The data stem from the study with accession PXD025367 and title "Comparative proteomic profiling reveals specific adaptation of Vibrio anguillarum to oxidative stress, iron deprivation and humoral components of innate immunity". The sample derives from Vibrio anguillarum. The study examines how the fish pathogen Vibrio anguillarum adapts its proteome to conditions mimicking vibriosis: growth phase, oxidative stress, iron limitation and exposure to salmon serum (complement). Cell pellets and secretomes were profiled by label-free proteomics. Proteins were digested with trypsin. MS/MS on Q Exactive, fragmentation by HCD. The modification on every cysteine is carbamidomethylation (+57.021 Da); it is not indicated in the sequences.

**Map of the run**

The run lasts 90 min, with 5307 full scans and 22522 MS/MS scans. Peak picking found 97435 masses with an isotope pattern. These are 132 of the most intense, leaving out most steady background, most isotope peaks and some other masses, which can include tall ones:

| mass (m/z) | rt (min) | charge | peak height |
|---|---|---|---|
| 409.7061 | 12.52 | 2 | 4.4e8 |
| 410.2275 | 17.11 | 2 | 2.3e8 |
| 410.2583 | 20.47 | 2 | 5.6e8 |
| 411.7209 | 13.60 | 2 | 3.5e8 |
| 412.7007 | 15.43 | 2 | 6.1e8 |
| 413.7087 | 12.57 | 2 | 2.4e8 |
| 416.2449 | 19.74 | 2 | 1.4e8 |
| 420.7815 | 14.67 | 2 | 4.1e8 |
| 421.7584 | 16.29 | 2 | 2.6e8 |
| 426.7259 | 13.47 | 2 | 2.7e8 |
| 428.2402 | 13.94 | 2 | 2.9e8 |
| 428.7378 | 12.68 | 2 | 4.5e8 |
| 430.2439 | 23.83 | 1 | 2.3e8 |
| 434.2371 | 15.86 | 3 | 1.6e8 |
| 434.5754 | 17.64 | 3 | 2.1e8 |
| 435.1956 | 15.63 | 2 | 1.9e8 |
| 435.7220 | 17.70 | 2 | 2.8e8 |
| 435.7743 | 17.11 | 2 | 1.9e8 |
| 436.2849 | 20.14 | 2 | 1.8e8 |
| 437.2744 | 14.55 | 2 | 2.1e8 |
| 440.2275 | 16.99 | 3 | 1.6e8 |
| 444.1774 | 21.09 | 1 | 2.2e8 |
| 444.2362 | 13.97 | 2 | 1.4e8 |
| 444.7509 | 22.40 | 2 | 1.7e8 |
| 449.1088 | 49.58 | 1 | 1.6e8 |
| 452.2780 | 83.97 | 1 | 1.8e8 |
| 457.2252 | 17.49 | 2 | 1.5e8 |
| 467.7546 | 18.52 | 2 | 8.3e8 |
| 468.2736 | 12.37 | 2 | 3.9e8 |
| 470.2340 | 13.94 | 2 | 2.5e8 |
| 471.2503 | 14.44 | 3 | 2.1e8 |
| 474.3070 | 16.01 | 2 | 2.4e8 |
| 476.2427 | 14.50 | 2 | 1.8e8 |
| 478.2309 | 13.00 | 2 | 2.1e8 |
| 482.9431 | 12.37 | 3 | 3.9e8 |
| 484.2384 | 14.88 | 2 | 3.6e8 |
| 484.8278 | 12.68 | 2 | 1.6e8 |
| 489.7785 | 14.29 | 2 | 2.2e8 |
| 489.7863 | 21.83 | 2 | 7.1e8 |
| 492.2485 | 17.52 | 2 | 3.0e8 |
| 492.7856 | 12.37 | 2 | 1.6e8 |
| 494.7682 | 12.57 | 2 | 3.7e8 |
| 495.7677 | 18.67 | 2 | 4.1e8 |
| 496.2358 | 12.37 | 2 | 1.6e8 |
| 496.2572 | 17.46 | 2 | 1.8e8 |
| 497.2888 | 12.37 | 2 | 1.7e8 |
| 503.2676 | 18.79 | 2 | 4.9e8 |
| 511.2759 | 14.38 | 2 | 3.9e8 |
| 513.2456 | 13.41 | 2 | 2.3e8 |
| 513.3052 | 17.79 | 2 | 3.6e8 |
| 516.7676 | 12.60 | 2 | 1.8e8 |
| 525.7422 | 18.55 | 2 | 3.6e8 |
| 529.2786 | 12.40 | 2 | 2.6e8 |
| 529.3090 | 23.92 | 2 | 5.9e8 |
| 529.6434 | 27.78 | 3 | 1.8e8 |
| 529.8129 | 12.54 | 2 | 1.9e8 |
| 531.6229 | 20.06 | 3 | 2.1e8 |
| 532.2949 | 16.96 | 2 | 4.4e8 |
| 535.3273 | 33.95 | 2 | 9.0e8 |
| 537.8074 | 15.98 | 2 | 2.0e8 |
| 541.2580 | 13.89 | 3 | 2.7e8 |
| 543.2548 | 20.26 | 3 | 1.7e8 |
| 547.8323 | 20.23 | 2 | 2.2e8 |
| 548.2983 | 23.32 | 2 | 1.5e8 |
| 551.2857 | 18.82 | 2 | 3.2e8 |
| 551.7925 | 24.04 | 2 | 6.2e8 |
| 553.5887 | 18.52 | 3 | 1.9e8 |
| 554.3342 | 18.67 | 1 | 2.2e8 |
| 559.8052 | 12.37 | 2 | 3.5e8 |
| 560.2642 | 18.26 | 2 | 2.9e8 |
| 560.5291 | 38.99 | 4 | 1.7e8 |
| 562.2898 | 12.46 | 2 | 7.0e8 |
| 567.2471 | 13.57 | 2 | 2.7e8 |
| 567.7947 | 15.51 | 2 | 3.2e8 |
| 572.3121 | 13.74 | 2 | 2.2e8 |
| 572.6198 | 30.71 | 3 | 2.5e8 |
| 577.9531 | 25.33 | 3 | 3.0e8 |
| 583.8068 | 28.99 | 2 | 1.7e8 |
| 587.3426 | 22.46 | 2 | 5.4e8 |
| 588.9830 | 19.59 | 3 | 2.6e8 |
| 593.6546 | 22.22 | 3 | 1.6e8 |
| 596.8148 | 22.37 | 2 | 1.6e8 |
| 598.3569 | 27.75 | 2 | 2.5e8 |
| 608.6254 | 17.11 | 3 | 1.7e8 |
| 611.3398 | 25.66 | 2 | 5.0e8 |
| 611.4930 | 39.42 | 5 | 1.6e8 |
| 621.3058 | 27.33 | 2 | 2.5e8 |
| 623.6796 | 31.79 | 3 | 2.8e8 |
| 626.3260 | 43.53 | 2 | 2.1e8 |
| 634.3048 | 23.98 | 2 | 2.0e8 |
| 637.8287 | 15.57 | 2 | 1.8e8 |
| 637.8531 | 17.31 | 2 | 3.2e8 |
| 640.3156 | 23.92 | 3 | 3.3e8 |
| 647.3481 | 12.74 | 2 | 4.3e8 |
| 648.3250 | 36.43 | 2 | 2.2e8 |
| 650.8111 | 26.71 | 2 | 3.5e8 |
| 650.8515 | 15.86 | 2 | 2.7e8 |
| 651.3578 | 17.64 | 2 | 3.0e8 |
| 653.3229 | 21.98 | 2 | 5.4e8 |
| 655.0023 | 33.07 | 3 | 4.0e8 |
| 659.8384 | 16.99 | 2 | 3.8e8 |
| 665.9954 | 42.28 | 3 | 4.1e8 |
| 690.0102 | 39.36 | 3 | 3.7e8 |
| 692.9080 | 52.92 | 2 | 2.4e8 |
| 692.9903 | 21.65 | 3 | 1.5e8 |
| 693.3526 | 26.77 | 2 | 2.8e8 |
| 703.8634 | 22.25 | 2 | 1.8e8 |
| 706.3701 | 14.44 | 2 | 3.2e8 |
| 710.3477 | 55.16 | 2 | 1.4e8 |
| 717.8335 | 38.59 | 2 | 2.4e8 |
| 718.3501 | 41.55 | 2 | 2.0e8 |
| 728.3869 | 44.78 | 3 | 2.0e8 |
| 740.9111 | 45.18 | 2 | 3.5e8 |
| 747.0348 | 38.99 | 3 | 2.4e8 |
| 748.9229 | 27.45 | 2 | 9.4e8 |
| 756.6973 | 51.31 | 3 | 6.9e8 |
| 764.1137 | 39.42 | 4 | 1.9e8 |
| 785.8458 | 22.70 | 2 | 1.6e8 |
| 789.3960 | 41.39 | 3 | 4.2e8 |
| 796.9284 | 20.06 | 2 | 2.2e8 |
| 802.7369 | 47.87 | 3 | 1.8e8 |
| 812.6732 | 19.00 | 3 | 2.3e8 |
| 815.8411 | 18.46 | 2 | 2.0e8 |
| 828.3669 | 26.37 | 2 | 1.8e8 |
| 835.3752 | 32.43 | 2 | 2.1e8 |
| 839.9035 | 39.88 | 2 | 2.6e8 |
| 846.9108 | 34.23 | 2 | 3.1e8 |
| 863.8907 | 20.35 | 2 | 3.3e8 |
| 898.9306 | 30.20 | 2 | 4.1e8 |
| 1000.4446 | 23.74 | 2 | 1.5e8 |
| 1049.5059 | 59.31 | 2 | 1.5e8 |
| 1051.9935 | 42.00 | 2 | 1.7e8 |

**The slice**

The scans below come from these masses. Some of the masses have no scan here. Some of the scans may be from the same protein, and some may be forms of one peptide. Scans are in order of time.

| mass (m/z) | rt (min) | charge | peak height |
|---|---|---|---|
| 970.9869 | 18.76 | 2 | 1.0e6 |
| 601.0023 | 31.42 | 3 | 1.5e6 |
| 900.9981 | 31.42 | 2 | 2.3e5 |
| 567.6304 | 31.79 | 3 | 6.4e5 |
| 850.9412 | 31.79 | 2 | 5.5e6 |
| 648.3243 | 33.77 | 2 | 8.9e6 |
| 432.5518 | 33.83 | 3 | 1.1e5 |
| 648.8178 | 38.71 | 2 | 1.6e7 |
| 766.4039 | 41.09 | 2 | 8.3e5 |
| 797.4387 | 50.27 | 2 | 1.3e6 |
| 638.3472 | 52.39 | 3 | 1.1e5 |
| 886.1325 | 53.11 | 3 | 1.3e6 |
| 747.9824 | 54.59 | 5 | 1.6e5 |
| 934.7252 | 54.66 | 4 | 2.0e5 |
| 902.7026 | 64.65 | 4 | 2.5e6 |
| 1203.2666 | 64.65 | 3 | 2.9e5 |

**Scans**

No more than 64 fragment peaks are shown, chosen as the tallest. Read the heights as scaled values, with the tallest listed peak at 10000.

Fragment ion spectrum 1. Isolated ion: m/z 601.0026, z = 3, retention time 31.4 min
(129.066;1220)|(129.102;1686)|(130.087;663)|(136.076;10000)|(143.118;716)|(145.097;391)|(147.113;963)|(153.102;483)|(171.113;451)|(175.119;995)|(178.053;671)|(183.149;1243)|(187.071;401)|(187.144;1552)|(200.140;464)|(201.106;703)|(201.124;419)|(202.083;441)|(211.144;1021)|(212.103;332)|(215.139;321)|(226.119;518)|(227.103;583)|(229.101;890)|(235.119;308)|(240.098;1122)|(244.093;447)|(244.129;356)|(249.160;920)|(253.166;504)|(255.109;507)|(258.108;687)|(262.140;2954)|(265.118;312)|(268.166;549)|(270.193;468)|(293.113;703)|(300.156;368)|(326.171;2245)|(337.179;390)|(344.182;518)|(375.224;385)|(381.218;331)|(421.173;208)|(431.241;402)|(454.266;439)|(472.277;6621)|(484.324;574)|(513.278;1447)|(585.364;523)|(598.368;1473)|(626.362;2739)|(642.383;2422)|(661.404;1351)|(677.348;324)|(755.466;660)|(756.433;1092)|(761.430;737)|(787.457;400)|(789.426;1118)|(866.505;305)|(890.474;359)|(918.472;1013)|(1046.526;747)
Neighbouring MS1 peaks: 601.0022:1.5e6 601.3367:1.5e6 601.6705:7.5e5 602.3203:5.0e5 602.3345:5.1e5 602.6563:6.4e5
Match: IRENLYEQLGLPLDK
Confidence: 99%
Protein: Secretion protein (ERJ77_17750, A0AAW4BDI6)
Assignments:
(129.066;1220) unknown|(129.102;1686) y1-H2O|(130.087;663) y1-NH3|(136.076;10000) immonium Y|(143.118;716) int(LG-CO)|(145.097;391) unknown|(147.113;963) y1|(153.102;483) unknown|(171.113;451) int(LG)|(175.119;995) unknown|(178.053;671) unknown|(183.149;1243) int(LP-CO)|(187.071;401) unknown|(187.144;1552) unknown|(200.140;464) unknown|(201.106;703) unknown|(201.124;419) unknown|(202.083;441) unknown|(211.144;1021) int(LP)|(212.103;332) unknown|(215.139;321) unknown|(226.119;518) unknown|(227.103;583) unknown|(229.101;890) unknown|(235.119;308) unknown|(240.098;1122) int(EQ-H2O)|(244.093;447) int(EN)|(244.129;356) y2-H2O|(249.160;920) unknown|(253.166;504) b2-NH3|(255.109;507) unknown|(258.108;687) int(EQ)|(262.140;2954) y2|(265.118;312) int(YE-CO)|(268.166;549) int(GLP)|(270.193;468) b2|(293.113;703) int(YE)|(300.156;368) unknown|(326.171;2245) int(PLD)|(337.179;390) unknown|(344.182;518) unknown|(375.224;385) y3|(381.218;331) unknown|(421.173;208) int(YEQ)|(431.241;402) unknown|(454.266;439) y4-H2O|(472.277;6621) y4|(484.324;574) unknown|(513.278;1447) b4|(585.364;523) y5|(598.368;1473) a5|(626.362;2739) b5|(642.383;2422) y6|(661.404;1351) unknown|(677.348;324) unknown|(755.466;660) y7|(756.433;1092) unknown|(761.430;737) b13-H2O++|(787.457;400) unknown|(789.426;1118) b6|(866.505;305) y8-NH3|(890.474;359) a7|(918.472;1013) b7|(1046.526;747) b8

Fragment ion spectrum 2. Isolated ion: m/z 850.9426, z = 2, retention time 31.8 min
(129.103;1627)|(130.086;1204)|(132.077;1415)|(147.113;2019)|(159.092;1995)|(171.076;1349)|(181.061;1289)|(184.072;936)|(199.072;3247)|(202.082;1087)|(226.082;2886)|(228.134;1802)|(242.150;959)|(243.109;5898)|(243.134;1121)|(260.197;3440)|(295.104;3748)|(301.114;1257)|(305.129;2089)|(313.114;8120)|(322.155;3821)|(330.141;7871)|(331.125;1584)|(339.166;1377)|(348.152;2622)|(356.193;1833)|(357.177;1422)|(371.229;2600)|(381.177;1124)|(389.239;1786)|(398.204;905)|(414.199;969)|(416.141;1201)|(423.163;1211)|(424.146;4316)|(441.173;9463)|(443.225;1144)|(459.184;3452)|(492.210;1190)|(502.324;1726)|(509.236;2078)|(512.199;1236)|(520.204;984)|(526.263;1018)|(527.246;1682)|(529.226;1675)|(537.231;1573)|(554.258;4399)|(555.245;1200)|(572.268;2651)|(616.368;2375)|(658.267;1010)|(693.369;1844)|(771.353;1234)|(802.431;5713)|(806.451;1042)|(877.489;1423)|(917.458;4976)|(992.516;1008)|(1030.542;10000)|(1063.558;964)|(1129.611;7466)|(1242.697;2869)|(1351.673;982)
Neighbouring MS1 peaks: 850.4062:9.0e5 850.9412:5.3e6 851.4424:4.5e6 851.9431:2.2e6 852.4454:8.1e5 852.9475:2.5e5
Match: ESNQLVLDGENLELK
Confidence: 99%
Protein: Aminopeptidase N (EAY07_11180, A0AAW4AYD5)
Assignments:
(129.103;1627) y1-H2O|(130.086;1204) y1-NH3|(132.077;1415) unknown|(147.113;2019) y1|(159.092;1995) unknown|(171.076;1349) unknown|(181.061;1289) unknown|(184.072;936) int(SN-H2O)|(199.072;3247) b2-H2O|(202.082;1087) int(SN)|(226.082;2886) unknown|(228.134;1802) int(NL)|(242.150;959) int(QL)|(243.109;5898) int(NQ)|(243.134;1121) int(LE)|(260.197;3440) y2|(295.104;3748) unknown|(301.114;1257) int(GEN)|(305.129;2089) unknown|(313.114;8120) b3-H2O|(322.155;3821) unknown|(330.141;7871) int(SNQ)|(331.125;1584) b3|(339.166;1377) int(ENL-H2O)|(348.152;2622) unknown|(356.193;1833) int(NQL)|(357.177;1422) int(ENL)|(371.229;2600) y3-H2O|(381.177;1124) unknown|(389.239;1786) y3|(398.204;905) unknown|(414.199;969) int(GENL)|(416.141;1201) int(DGEN)|(423.163;1211) unknown|(424.146;4316) unknown|(441.173;9463) b4-H2O|(443.225;1144) int(SNQL)|(459.184;3452) b4|(492.210;1190) unknown|(502.324;1726) y4|(509.236;2078) unknown|(512.199;1236) unknown|(520.204;984) unknown|(526.263;1018) unknown|(527.246;1682) unknown|(529.226;1675) unknown|(537.231;1573) unknown|(554.258;4399) b5-H2O|(555.245;1200) b5-NH3|(572.268;2651) b5|(616.368;2375) y5|(658.267;1010) unknown|(693.369;1844) unknown|(771.353;1234) unknown|(802.431;5713) y7|(806.451;1042) unknown|(877.489;1423) unknown|(917.458;4976) y8|(992.516;1008) unknown|(1030.542;10000) y9|(1063.558;964) unknown|(1129.611;7466) y10|(1242.697;2869) y11|(1351.673;982) unknown

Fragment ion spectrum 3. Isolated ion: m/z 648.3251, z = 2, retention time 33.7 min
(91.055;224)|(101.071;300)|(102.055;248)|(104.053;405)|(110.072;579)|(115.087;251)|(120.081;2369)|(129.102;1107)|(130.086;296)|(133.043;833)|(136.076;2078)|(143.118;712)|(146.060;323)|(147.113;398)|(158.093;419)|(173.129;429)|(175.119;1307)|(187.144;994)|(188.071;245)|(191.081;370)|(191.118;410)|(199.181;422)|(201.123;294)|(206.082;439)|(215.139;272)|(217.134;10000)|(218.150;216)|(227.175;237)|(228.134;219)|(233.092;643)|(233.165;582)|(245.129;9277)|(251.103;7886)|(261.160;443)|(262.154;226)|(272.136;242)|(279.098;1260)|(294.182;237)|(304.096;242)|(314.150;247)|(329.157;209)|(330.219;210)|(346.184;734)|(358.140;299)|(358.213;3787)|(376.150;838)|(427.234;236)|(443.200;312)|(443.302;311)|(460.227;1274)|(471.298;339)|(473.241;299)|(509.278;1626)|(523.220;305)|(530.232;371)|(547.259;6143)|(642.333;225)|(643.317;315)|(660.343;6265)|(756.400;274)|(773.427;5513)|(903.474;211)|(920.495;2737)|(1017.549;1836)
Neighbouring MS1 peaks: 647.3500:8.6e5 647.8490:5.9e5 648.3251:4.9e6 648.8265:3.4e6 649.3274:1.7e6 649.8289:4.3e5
Match: DYPFLLSNGNR
Confidence: 99%
Protein: Aminopeptidase N (EAY07_11180, A0AAW4AYD5)
Assignments:
(91.055;224) unknown|(101.071;300) unknown|(102.055;248) unknown|(104.053;405) unknown|(110.072;579) unknown|(115.087;251) unknown|(120.081;2369) immonium F|(129.102;1107) unknown|(130.086;296) unknown|(133.043;833) unknown|(136.076;2078) immonium Y|(143.118;712) unknown|(146.060;323) unknown|(147.113;398) unknown|(158.093;419) y1-NH3|(173.129;429) int(LS-CO)|(175.119;1307) y1|(187.144;994) unknown|(188.071;245) unknown|(191.081;370) unknown|(191.118;410) unknown|(199.181;422) int(LL-CO)|(201.123;294) int(LS)|(206.082;439) unknown|(215.139;272) unknown|(217.134;10000) int(PF-CO)|(218.150;216) unknown|(227.175;237) int(LL)|(228.134;219) unknown|(233.092;643) unknown|(233.165;582) int(FL-CO)|(245.129;9277) int(PF)|(251.103;7886) a2|(261.160;443) int(FL)|(262.154;226) unknown|(272.136;242) y2-NH3|(279.098;1260) b2|(294.182;237) unknown|(304.096;242) unknown|(314.150;247) unknown|(329.157;209) y3-NH3|(330.219;210) unknown|(346.184;734) y3|(358.140;299) b3-H2O|(358.213;3787) int(PFL)|(376.150;838) b3|(427.234;236) unknown|(443.200;312) y4-NH3|(443.302;311) unknown|(460.227;1274) y4|(471.298;339) int(PFLL)|(473.241;299) unknown|(509.278;1626) y9++|(523.220;305) b4|(530.232;371) y5-NH3|(547.259;6143) y5|(642.333;225) y6-H2O|(643.317;315) y6-NH3|(660.343;6265) y6|(756.400;274) y7-NH3|(773.427;5513) y7|(903.474;211) y8-NH3|(920.495;2737) y8|(1017.549;1836) y9

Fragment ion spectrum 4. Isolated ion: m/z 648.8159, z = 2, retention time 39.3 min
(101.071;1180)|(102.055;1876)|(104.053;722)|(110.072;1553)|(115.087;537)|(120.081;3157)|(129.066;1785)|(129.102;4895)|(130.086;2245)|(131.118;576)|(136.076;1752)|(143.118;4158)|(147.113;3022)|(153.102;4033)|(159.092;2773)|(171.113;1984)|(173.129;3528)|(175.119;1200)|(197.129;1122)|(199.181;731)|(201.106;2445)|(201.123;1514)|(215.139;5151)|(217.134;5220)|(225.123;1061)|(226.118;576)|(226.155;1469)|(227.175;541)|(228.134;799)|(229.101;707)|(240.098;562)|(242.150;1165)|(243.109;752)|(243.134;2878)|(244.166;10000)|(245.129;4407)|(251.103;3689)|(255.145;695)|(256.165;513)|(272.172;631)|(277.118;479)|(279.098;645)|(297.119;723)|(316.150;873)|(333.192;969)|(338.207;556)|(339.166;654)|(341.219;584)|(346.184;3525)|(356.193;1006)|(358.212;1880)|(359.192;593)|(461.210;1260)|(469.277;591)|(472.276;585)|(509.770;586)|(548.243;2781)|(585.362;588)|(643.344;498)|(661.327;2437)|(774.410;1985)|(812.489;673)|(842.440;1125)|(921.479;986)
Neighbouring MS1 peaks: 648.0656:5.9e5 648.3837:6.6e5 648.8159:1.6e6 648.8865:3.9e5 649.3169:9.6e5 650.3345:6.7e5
Against scan 3, this peptide measures about 0.98 Da heavier. The peaks in common include scan 3's b2, y1 and y3. Shifted by that mass: that scan's y4 to 461.21, y5 to 548.24, y6 to 661.33, y7 to 774.41, y8 to 921.48.
Match: DYPFLLSN(+0.98)GNR
Confidence: 99%
Protein: Aminopeptidase N (EAY07_11180, A0AAW4AYD5)
Assignments:
(101.071;1180) unknown|(102.055;1876) unknown|(104.053;722) unknown|(110.072;1553) unknown|(115.087;537) unknown|(120.081;3157) immonium F|(129.066;1785) unknown|(129.102;4895) unknown|(130.086;2245) unknown|(131.118;576) unknown|(136.076;1752) immonium Y|(143.118;4158) unknown|(147.113;3022) unknown|(153.102;4033) unknown|(159.092;2773) unknown|(171.113;1984) unknown|(173.129;3528) unknown|(175.119;1200) y1|(197.129;1122) unknown|(199.181;731) unknown|(201.106;2445) unknown|(201.123;1514) unknown|(215.139;5151) unknown|(217.134;5220) unknown|(225.123;1061) unknown|(226.118;576) unknown|(226.155;1469) unknown|(227.175;541) unknown|(228.134;799) unknown|(229.101;707) unknown|(240.098;562) unknown|(242.150;1165) unknown|(243.109;752) unknown|(243.134;2878) unknown|(244.166;10000) unknown|(245.129;4407) unknown|(251.103;3689) a2|(255.145;695) unknown|(256.165;513) unknown|(272.172;631) unknown|(277.118;479) unknown|(279.098;645) b2|(297.119;723) unknown|(316.150;873) int(LSN(+0.98))|(333.192;969) unknown|(338.207;556) unknown|(339.166;654) unknown|(341.219;584) unknown|(346.184;3525) y3|(356.193;1006) unknown|(358.212;1880) int(PFL)|(359.192;593) unknown|(461.210;1260) y4|(469.277;591) unknown|(472.276;585) unknown|(509.770;586) y9++|(548.243;2781) y5|(585.362;588) unknown|(643.344;498) unknown|(661.327;2437) y6|(774.410;1985) y7|(812.489;673) unknown|(842.440;1125) unknown|(921.479;986) y8

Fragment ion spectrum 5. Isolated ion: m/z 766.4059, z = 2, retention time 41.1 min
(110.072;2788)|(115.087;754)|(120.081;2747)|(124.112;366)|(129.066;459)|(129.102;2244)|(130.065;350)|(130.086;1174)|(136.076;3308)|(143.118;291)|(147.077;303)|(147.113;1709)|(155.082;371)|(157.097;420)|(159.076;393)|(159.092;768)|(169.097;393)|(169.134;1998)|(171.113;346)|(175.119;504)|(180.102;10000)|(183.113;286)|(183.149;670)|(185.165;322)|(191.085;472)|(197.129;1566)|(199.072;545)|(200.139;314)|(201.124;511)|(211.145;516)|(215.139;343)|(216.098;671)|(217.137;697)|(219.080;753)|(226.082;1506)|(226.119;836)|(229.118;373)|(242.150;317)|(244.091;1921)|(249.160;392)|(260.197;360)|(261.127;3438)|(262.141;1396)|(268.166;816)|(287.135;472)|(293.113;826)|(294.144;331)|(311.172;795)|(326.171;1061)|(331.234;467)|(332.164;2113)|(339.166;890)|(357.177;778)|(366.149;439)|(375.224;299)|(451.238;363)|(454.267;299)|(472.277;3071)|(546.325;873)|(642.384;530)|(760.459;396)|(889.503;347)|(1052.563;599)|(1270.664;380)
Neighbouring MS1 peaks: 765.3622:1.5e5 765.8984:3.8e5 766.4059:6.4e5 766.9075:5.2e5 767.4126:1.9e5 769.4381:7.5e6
Compared with scan 1, the neutral mass is about 269.19 Da lighter. The peaks in common include scan 1's y1, y2, y3, y4 and y6. Moved by the same mass: scan 1's b4 to 244.09 (b2 here), b5 to 357.18 (b3 here).
Match: ENLYEQLGLPLDK
Confidence: 99%
Protein: Secretion protein (ERJ77_17750, A0AAW4BDI6)
Assignments:
(110.072;2788) unknown|(115.087;754) unknown|(120.081;2747) unknown|(124.112;366) unknown|(129.066;459) unknown|(129.102;2244) y1-H2O|(130.065;350) unknown|(130.086;1174) y1-NH3|(136.076;3308) immonium Y|(143.118;291) unknown|(147.077;303) unknown|(147.113;1709) y1|(155.082;371) unknown|(157.097;420) unknown|(159.076;393) unknown|(159.092;768) unknown|(169.097;393) unknown|(169.134;1998) unknown|(171.113;346) unknown|(175.119;504) unknown|(180.102;10000) unknown|(183.113;286) unknown|(183.149;670) unknown|(185.165;322) unknown|(191.085;472) unknown|(197.129;1566) unknown|(199.072;545) unknown|(200.139;314) unknown|(201.124;511) unknown|(211.145;516) unknown|(215.139;343) unknown|(216.098;671) a2|(217.137;697) unknown|(219.080;753) unknown|(226.082;1506) b2-H2O|(226.119;836) unknown|(229.118;373) unknown|(242.150;317) unknown|(244.091;1921) b2|(249.160;392) unknown|(260.197;360) unknown|(261.127;3438) unknown|(262.141;1396) y2|(268.166;816) int(GLP)|(287.135;472) unknown|(293.113;826) unknown|(294.144;331) unknown|(311.172;795) unknown|(326.171;1061) int(PLD)|(331.234;467) unknown|(332.164;2113) unknown|(339.166;890) b3-H2O|(357.177;778) b3|(366.149;439) unknown|(375.224;299) y3|(451.238;363) unknown|(454.267;299) y4-H2O|(472.277;3071) y4|(546.325;873) unknown|(642.384;530) y6|(760.459;396) unknown|(889.503;347) unknown|(1052.563;599) unknown|(1270.664;380) b11

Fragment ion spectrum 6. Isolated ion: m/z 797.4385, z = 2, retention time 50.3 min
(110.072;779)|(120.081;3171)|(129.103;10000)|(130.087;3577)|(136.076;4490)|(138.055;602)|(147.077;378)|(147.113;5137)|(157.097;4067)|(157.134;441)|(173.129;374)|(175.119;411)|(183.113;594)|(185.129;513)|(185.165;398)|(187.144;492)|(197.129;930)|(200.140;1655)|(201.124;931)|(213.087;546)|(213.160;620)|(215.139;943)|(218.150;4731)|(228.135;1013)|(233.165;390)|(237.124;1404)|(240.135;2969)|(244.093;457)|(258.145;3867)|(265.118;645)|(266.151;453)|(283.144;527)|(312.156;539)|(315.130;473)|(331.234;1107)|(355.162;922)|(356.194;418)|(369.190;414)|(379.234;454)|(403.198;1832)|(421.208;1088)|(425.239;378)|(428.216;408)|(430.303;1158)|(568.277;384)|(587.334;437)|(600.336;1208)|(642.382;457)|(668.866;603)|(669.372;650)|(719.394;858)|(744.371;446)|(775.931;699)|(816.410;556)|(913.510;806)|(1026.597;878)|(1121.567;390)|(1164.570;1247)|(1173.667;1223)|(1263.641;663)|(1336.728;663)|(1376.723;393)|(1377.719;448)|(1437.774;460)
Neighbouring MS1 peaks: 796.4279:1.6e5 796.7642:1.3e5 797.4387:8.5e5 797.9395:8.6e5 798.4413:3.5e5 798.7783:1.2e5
Match: (+43.01)-ITYFLDRPDVLAK
Confidence: 85%
Protein: Aminopeptidase N (EAY07_11180, A0AAW4AYD5)
Assignments:
(110.072;779) unknown|(120.081;3171) immonium F|(129.103;10000) a1|(130.087;3577) y1-NH3|(136.076;4490) immonium Y|(138.055;602) unknown|(147.077;378) unknown|(147.113;5137) y1|(157.097;4067) b1|(157.134;441) int(LA-CO)|(173.129;374) unknown|(175.119;411) unknown|(183.113;594) unknown|(185.129;513) int(LA)|(185.165;398) int(VL-CO)|(187.144;492) unknown|(197.129;930) unknown|(200.140;1655) y2-H2O|(201.124;931) y2-NH3|(213.087;546) int(PD)|(213.160;620) int(VL)|(215.139;943) unknown|(218.150;4731) y2|(228.135;1013) unknown|(233.165;390) unknown|(237.124;1404) int(TY-CO)|(240.135;2969) b2-H2O|(244.093;457) unknown|(258.145;3867) b2|(265.118;645) int(TY)|(266.151;453) unknown|(283.144;527) unknown|(312.156;539) int(PDV)|(315.130;473) unknown|(331.234;1107) y3|(355.162;922) unknown|(356.194;418) unknown|(369.190;414) int(DRP)|(379.234;454) unknown|(403.198;1832) b3-H2O|(421.208;1088) b3|(425.239;378) int(PDVL)|(428.216;408) unknown|(430.303;1158) y4|(568.277;384) b4|(587.334;437) y10++|(600.336;1208) unknown|(642.382;457) y6|(668.866;603) y11++|(669.372;650) y11++ isotope|(719.394;858) y12++|(744.371;446) unknown|(775.931;699) unknown|(816.410;556) unknown|(913.510;806) y8|(1026.597;878) y9|(1121.567;390) unknown|(1164.570;1247) b9|(1173.667;1223) y10|(1263.641;663) b10|(1336.728;663) y11|(1376.723;393) b11|(1377.719;448) b11 isotope|(1437.774;460) y12

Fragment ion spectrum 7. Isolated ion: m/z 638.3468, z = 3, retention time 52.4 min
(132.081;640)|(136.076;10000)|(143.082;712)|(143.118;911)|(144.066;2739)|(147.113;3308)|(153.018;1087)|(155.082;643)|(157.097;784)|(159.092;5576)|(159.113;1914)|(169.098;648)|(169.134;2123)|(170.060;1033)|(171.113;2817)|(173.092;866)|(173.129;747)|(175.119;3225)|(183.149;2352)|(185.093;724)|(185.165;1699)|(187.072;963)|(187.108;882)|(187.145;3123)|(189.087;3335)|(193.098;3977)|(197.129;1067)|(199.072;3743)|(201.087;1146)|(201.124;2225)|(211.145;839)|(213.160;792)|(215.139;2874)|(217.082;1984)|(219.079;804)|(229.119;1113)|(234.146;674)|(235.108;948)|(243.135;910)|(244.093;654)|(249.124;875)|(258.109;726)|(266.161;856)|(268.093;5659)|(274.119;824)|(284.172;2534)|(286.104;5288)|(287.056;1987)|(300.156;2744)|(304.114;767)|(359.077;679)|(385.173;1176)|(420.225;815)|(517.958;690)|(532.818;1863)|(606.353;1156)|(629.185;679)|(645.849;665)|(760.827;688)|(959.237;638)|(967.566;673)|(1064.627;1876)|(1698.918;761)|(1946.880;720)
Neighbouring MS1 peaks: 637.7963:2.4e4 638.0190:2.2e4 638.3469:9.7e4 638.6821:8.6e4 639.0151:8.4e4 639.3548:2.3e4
Match: DTSVIGEFPLCLALLHK
Confidence: 90%
Protein: HIT domain-containing protein (EAY46_04310, A0ABR9Z1G1)
Assignments:
(132.081;640) unknown|(136.076;10000) unknown|(143.082;712) unknown|(143.118;911) unknown|(144.066;2739) unknown|(147.113;3308) y1|(153.018;1087) unknown|(155.082;643) unknown|(157.097;784) unknown|(159.092;5576) unknown|(159.113;1914) unknown|(169.098;648) unknown|(169.134;2123) unknown|(170.060;1033) unknown|(171.113;2817) unknown|(173.092;866) unknown|(173.129;747) unknown|(175.119;3225) unknown|(183.149;2352) unknown|(185.093;724) unknown|(185.165;1699) unknown|(187.072;963) unknown|(187.108;882) unknown|(187.145;3123) unknown|(189.087;3335) a2|(193.098;3977) unknown|(197.129;1067) unknown|(199.072;3743) b2-H2O|(201.087;1146) unknown|(201.124;2225) unknown|(211.145;839) unknown|(213.160;792) unknown|(215.139;2874) unknown|(217.082;1984) b2|(219.079;804) unknown|(229.119;1113) unknown|(234.146;674) unknown|(235.108;948) unknown|(243.135;910) unknown|(244.093;654) unknown|(249.124;875) unknown|(258.109;726) unknown|(266.161;856) y2-H2O|(268.093;5659) unknown|(274.119;824) unknown|(284.172;2534) y2|(286.104;5288) b3-H2O|(287.056;1987) unknown|(300.156;2744) int(IGE)|(304.114;767) b3|(359.077;679) unknown|(385.173;1176) b4-H2O|(420.225;815) unknown|(517.958;690) unknown|(532.818;1863) y9++|(606.353;1156) y10++|(629.185;679) unknown|(645.849;665) unknown|(760.827;688) unknown|(959.237;638) unknown|(967.566;673) unknown|(1064.627;1876) y9|(1698.918;761) unknown|(1946.880;720) unknown

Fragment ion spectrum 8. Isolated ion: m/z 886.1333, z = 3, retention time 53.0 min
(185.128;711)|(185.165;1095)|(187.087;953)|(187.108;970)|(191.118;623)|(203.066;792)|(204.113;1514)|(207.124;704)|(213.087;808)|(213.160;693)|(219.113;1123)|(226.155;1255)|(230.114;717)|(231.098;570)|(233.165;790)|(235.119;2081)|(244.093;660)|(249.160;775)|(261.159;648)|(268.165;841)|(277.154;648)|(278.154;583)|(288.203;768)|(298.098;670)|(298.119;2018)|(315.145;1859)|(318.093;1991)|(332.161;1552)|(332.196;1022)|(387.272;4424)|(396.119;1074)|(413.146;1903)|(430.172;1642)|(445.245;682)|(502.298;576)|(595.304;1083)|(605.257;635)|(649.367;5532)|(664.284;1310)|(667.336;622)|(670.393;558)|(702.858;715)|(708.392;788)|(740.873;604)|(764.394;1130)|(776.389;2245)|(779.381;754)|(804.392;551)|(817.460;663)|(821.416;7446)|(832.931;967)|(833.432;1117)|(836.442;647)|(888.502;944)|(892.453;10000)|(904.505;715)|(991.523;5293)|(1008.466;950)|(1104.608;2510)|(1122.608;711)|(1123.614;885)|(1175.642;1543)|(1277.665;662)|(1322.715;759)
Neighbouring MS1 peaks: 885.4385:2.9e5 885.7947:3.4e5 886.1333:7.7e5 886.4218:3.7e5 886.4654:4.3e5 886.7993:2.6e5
Match: WQDPHPKPAYLFALVAGDFDVLR via the M+1 peak
Confidence: 99%
Protein: Aminopeptidase N (EAY07_11180, A0AAW4AYD5)
Assignments:
(185.128;711) int(AL)|(185.165;1095) int(LV-CO)|(187.087;953) unknown|(187.108;970) unknown|(191.118;623) int(FA-CO)|(203.066;792) unknown|(204.113;1514) unknown|(207.124;704) int(PH-CO)|(213.087;808) int(DP)|(213.160;693) int(LV)|(219.113;1123) int(FA)|(226.155;1255) int(PK)|(230.114;717) unknown|(231.098;570) unknown|(233.165;790) int(LF-CO)|(235.119;2081) int(PH)|(244.093;660) int(QD)|(249.160;775) int(YL-CO)|(261.159;648) int(LF)|(268.165;841) unknown|(277.154;648) int(YL)|(278.154;583) unknown|(288.203;768) y2|(298.098;670) unknown|(298.119;2018) b2-NH3|(315.145;1859) b2|(318.093;1991) unknown|(332.161;1552) int(PAY)|(332.196;1022) int(LFA)|(387.272;4424) y3|(396.119;1074) unknown|(413.146;1903) b3-NH3|(430.172;1642) b3|(445.245;682) int(PAYL)|(502.298;576) y4|(595.304;1083) unknown|(605.257;635) unknown|(649.367;5532) y5|(664.284;1310) b5|(667.336;622) b11++|(670.393;558) int(PKPAYL)|(702.858;715) unknown|(708.392;788) unknown|(740.873;604) b12++|(764.394;1130) y6|(776.389;2245) b13++|(779.381;754) unknown|(804.392;551) y7-NH3|(817.460;663) unknown|(821.416;7446) y7|(832.931;967) b14++|(833.432;1117) b14++ isotope|(836.442;647) unknown|(888.502;944) unknown|(892.453;10000) y8|(904.505;715) unknown|(991.523;5293) y9|(1008.466;950) unknown|(1104.608;2510) y10|(1122.608;711) unknown|(1123.614;885) unknown|(1175.642;1543) y11|(1277.665;662) unknown|(1322.715;759) y12

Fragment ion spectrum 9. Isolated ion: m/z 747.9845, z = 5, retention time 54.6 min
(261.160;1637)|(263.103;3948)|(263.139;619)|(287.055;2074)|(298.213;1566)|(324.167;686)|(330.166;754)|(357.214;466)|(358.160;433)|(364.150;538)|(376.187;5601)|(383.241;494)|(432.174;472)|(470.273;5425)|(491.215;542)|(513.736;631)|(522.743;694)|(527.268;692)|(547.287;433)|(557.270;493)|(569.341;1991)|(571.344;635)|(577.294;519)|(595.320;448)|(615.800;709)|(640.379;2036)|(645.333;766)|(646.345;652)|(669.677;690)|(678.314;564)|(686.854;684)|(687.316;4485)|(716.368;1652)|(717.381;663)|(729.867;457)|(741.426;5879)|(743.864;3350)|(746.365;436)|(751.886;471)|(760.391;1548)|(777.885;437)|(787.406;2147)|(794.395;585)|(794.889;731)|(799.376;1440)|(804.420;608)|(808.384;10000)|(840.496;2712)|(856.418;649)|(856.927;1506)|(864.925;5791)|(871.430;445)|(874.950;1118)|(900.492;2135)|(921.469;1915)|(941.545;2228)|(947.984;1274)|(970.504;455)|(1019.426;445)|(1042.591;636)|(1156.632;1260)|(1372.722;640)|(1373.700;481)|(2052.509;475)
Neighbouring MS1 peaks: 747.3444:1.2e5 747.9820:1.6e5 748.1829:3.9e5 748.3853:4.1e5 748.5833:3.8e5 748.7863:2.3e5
Match: KDYQSPSHTITDLELIFDLFDTNTTVTAVSHVK
Confidence: 99%
Protein: Aminopeptidase N (EAY07_11180, A0AAW4AYD5)
Assignments:
(261.160;1637) int(IF)|(263.103;3948) int(FD)|(263.139;619) unknown|(287.055;2074) unknown|(298.213;1566) unknown|(324.167;686) int(VSH)|(330.166;754) int(ITD)|(357.214;466) unknown|(358.160;433) int(DLE)|(364.150;538) int(FDT)|(376.187;5601) int(IFD)|(383.241;494) y3|(432.174;472) int(DTNT)|(470.273;5425) y4|(491.215;542) int(DLFD)|(513.736;631) b9-H2O++|(522.743;694) b9++|(527.268;692) unknown|(547.287;433) unknown|(557.270;493) unknown|(569.341;1991) y5|(571.344;635) unknown|(577.294;519) unknown|(595.320;448) unknown|(615.800;709) unknown|(640.379;2036) y6|(645.333;766) unknown|(646.345;652) unknown|(669.677;690) unknown|(678.314;564) b12-H2O++|(686.854;684) y13++|(687.316;4485) b12++|(716.368;1652) unknown|(717.381;663) unknown|(729.867;457) unknown|(741.426;5879) y7|(743.864;3350) b13++|(746.365;436) unknown|(751.886;471) y14-NH3++|(760.391;1548) y14++|(777.885;437) unknown|(787.406;2147) unknown|(794.395;585) unknown|(794.889;731) unknown|(799.376;1440) b14-H2O++|(804.420;608) unknown|(808.384;10000) b14++|(840.496;2712) y8|(856.418;649) b15-NH3++|(856.927;1506) unknown|(864.925;5791) b15++|(871.430;445) unknown|(874.950;1118) unknown|(900.492;2135) unknown|(921.469;1915) b16++|(941.545;2228) y9|(947.984;1274) y17++|(970.504;455) unknown|(1019.426;445) unknown|(1042.591;636) y10|(1156.632;1260) y11|(1372.722;640) unknown|(1373.700;481) unknown|(2052.509;475) unknown

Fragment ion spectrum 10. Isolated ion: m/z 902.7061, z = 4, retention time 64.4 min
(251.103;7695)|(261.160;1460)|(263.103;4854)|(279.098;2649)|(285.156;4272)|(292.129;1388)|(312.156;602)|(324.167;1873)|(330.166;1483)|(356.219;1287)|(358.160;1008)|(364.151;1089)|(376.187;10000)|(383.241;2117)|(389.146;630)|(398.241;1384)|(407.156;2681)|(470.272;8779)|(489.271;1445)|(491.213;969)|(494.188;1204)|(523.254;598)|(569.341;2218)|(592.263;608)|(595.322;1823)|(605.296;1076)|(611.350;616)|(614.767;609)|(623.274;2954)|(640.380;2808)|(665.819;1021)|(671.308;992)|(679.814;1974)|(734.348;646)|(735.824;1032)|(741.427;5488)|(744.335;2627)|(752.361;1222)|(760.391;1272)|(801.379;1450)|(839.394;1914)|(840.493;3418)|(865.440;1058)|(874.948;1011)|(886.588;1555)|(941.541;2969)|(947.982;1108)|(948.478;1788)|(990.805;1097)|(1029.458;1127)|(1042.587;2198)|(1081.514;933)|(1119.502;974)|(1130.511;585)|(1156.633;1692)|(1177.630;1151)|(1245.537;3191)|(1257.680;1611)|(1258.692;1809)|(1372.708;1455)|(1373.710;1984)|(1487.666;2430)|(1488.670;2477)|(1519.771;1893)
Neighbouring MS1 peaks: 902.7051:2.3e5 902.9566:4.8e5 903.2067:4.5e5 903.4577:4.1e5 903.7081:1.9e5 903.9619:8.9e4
Against scan 9, this peptide measures about 128.09 Da lighter. Shared peaks include that scan's y6, y7, y8, y9, y10, y11, y14++ and y17++. Moved by the same mass, divided by the ion's charge: that scan's b12++ to 623.27 (b11++ here), b13++ to 679.81 (b12++ here), b14++ to 744.34 (b13++ here).
Match: DYQSPSHTITDLELIFDLFDTNTTVTAVSHVK
Confidence: 99%
Protein: Aminopeptidase N (EAY07_11180, A0AAW4AYD5)
Assignments:
(251.103;7695) a2|(261.160;1460) int(IF)|(263.103;4854) int(FD)|(279.098;2649) b2|(285.156;4272) unknown|(292.129;1388) int(YQ)|(312.156;602) int(ITD-H2O)|(324.167;1873) int(VSH)|(330.166;1483) int(ITD)|(356.219;1287) int(LEL)|(358.160;1008) int(DLE)|(364.151;1089) int(FDT)|(376.187;10000) int(IFD)|(383.241;2117) y3|(389.146;630) b3-H2O|(398.241;1384) unknown|(407.156;2681) b3|(470.272;8779) y4|(489.271;1445) int(LIFD)|(491.213;969) int(DLFD)|(494.188;1204) b4|(523.254;598) int(FDLF)|(569.341;2218) y5|(592.263;608) unknown|(595.322;1823) unknown|(605.296;1076) unknown|(611.350;616) unknown|(614.767;609) unknown|(623.274;2954) b11++|(640.380;2808) y6|(665.819;1021) unknown|(671.308;992) b12-NH3++|(679.814;1974) b12++|(734.348;646) unknown|(735.824;1032) b13-NH3++|(741.427;5488) y7|(744.335;2627) b13++|(752.361;1222) unknown|(760.391;1272) y14++|(801.379;1450) unknown|(839.394;1914) unknown|(840.493;3418) y8|(865.440;1058) y16-H2O++|(874.948;1011) unknown|(886.588;1555) unknown|(941.541;2969) y9|(947.982;1108) y17++|(948.478;1788) y17++ isotope|(990.805;1097) unknown|(1029.458;1127) b9|(1042.587;2198) y10|(1081.514;933) unknown|(1119.502;974) unknown|(1130.511;585) b10|(1156.633;1692) y11|(1177.630;1151) unknown|(1245.537;3191) b11|(1257.680;1611) y12|(1258.692;1809) y12 isotope|(1372.708;1455) y13|(1373.710;1984) y13 isotope|(1487.666;2430) b13|(1488.670;2477) b13 isotope|(1519.771;1893) y14

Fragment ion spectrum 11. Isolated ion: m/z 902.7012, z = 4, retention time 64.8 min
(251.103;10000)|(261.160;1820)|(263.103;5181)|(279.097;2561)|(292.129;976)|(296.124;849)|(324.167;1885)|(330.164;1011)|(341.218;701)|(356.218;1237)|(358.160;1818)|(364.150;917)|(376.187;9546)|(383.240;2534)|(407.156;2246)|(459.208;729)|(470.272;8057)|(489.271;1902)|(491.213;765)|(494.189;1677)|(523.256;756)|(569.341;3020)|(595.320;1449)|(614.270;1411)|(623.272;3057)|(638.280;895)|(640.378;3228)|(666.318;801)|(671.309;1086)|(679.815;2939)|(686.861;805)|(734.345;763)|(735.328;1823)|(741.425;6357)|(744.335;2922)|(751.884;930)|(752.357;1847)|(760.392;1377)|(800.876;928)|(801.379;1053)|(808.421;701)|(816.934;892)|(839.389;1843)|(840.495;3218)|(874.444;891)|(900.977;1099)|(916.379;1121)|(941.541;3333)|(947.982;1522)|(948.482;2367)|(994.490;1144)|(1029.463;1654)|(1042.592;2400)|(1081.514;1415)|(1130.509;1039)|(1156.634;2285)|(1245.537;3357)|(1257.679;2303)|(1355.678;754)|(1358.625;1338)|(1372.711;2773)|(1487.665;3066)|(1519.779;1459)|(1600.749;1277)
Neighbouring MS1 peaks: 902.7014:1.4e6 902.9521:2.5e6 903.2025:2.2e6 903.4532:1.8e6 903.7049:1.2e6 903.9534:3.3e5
The same precursor as scan 10 and at about the same time. Shared peaks include that scan's y9, y10, y11, y12, y13, y14, y14++ and y17++.
Match: DYQSPSHTITDLELIFDLFDTNTTVTAVSHVK
Confidence: 99%
Protein: Aminopeptidase N (EAY07_11180, A0AAW4AYD5)
Assignments:
(251.103;10000) a2|(261.160;1820) int(IF)|(263.103;5181) int(FD)|(279.097;2561) b2|(292.129;976) int(YQ)|(296.124;849) unknown|(324.167;1885) int(VSH)|(330.164;1011) int(ITD)|(341.218;701) unknown|(356.218;1237) int(LEL)|(358.160;1818) int(DLE)|(364.150;917) int(FDT)|(376.187;9546) int(IFD)|(383.240;2534) y3|(407.156;2246) b3|(459.208;729) int(TDLE)|(470.272;8057) y4|(489.271;1902) int(LIFD)|(491.213;765) int(DLFD)|(494.189;1677) b4|(523.256;756) int(FDLF)|(569.341;3020) y5|(595.320;1449) unknown|(614.270;1411) b11-H2O++|(623.272;3057) b11++|(638.280;895) unknown|(640.378;3228) y6|(666.318;801) unknown|(671.309;1086) unknown|(679.815;2939) b12++|(686.861;805) y13++|(734.345;763) unknown|(735.328;1823) b13-H2O++|(741.425;6357) y7|(744.335;2922) b13++|(751.884;930) y14-NH3++|(752.357;1847) unknown|(760.392;1377) y14++|(800.876;928) b14++|(801.379;1053) b14++ isotope|(808.421;701) y15-NH3++|(816.934;892) y15++|(839.389;1843) unknown|(840.495;3218) y8|(874.444;891) y16++|(900.977;1099) unknown|(916.379;1121) b8|(941.541;3333) y9|(947.982;1522) y17++|(948.482;2367) y17++ isotope|(994.490;1144) unknown|(1029.463;1654) b9|(1042.592;2400) y10|(1081.514;1415) unknown|(1130.509;1039) b10|(1156.634;2285) y11|(1245.537;3357) b11|(1257.679;2303) y12|(1355.678;754) y13-NH3|(1358.625;1338) b12|(1372.711;2773) y13|(1487.665;3066) b13|(1519.779;1459) y14|(1600.749;1277) b14

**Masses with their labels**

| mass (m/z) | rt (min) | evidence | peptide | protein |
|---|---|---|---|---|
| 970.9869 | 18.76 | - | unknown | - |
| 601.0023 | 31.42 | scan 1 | IRENLYEQLGLPLDK | Secretion protein (A0AAW4BDI6) |
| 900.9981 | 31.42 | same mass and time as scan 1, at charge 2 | IRENLYEQLGLPLDK | Secretion protein (A0AAW4BDI6) |
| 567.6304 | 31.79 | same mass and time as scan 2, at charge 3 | ESNQLVLDGENLELK | Aminopeptidase N (A0AAW4AYD5) |
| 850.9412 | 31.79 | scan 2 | ESNQLVLDGENLELK | Aminopeptidase N (A0AAW4AYD5) |
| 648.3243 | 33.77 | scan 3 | DYPFLLSNGNR | Aminopeptidase N (A0AAW4AYD5) |
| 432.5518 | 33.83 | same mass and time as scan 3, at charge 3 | DYPFLLSNGNR | Aminopeptidase N (A0AAW4AYD5) |
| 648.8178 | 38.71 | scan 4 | DYPFLLSN(+0.98)GNR | Aminopeptidase N (A0AAW4AYD5) |
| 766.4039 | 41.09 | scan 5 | ENLYEQLGLPLDK | Secretion protein (A0AAW4BDI6) |
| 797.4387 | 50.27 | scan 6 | (+43.01)-ITYFLDRPDVLAK | Aminopeptidase N (A0AAW4AYD5) |
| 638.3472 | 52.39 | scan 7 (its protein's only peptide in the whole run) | DTSVIGEFPLCLALLHK | HIT domain-containing protein (A0ABR9Z1G1) (rests on one peptide) |
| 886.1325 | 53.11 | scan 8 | WQDPHPKPAYLFALVAGDFDVLR via the M+1 peak | Aminopeptidase N (A0AAW4AYD5) |
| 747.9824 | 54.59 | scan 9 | KDYQSPSHTITDLELIFDLFDTNTTVTAVSHVK | Aminopeptidase N (A0AAW4AYD5) |
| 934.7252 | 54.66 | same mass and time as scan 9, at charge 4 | KDYQSPSHTITDLELIFDLFDTNTTVTAVSHVK | Aminopeptidase N (A0AAW4AYD5) |
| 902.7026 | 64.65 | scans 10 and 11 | DYQSPSHTITDLELIFDLFDTNTTVTAVSHVK | Aminopeptidase N (A0AAW4AYD5) |
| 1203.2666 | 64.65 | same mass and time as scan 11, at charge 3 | DYQSPSHTITDLELIFDLFDTNTTVTAVSHVK | Aminopeptidase N (A0AAW4AYD5) |

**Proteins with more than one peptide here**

- Scans 1 and 5: 2 peptides of Secretion protein (ERJ77_17750, A0AAW4BDI6). These scans cover residues 23-37 of its 76 residues.
- Scans 2, 3, 4, 6, 8, 9, 10 and 11: 6 peptides of Aminopeptidase N (EAY07_11180, A0AAW4AYD5). These scans cover residues 11-43, 47-61, 127-139, 150-160 and 175-197 of its 868 residues.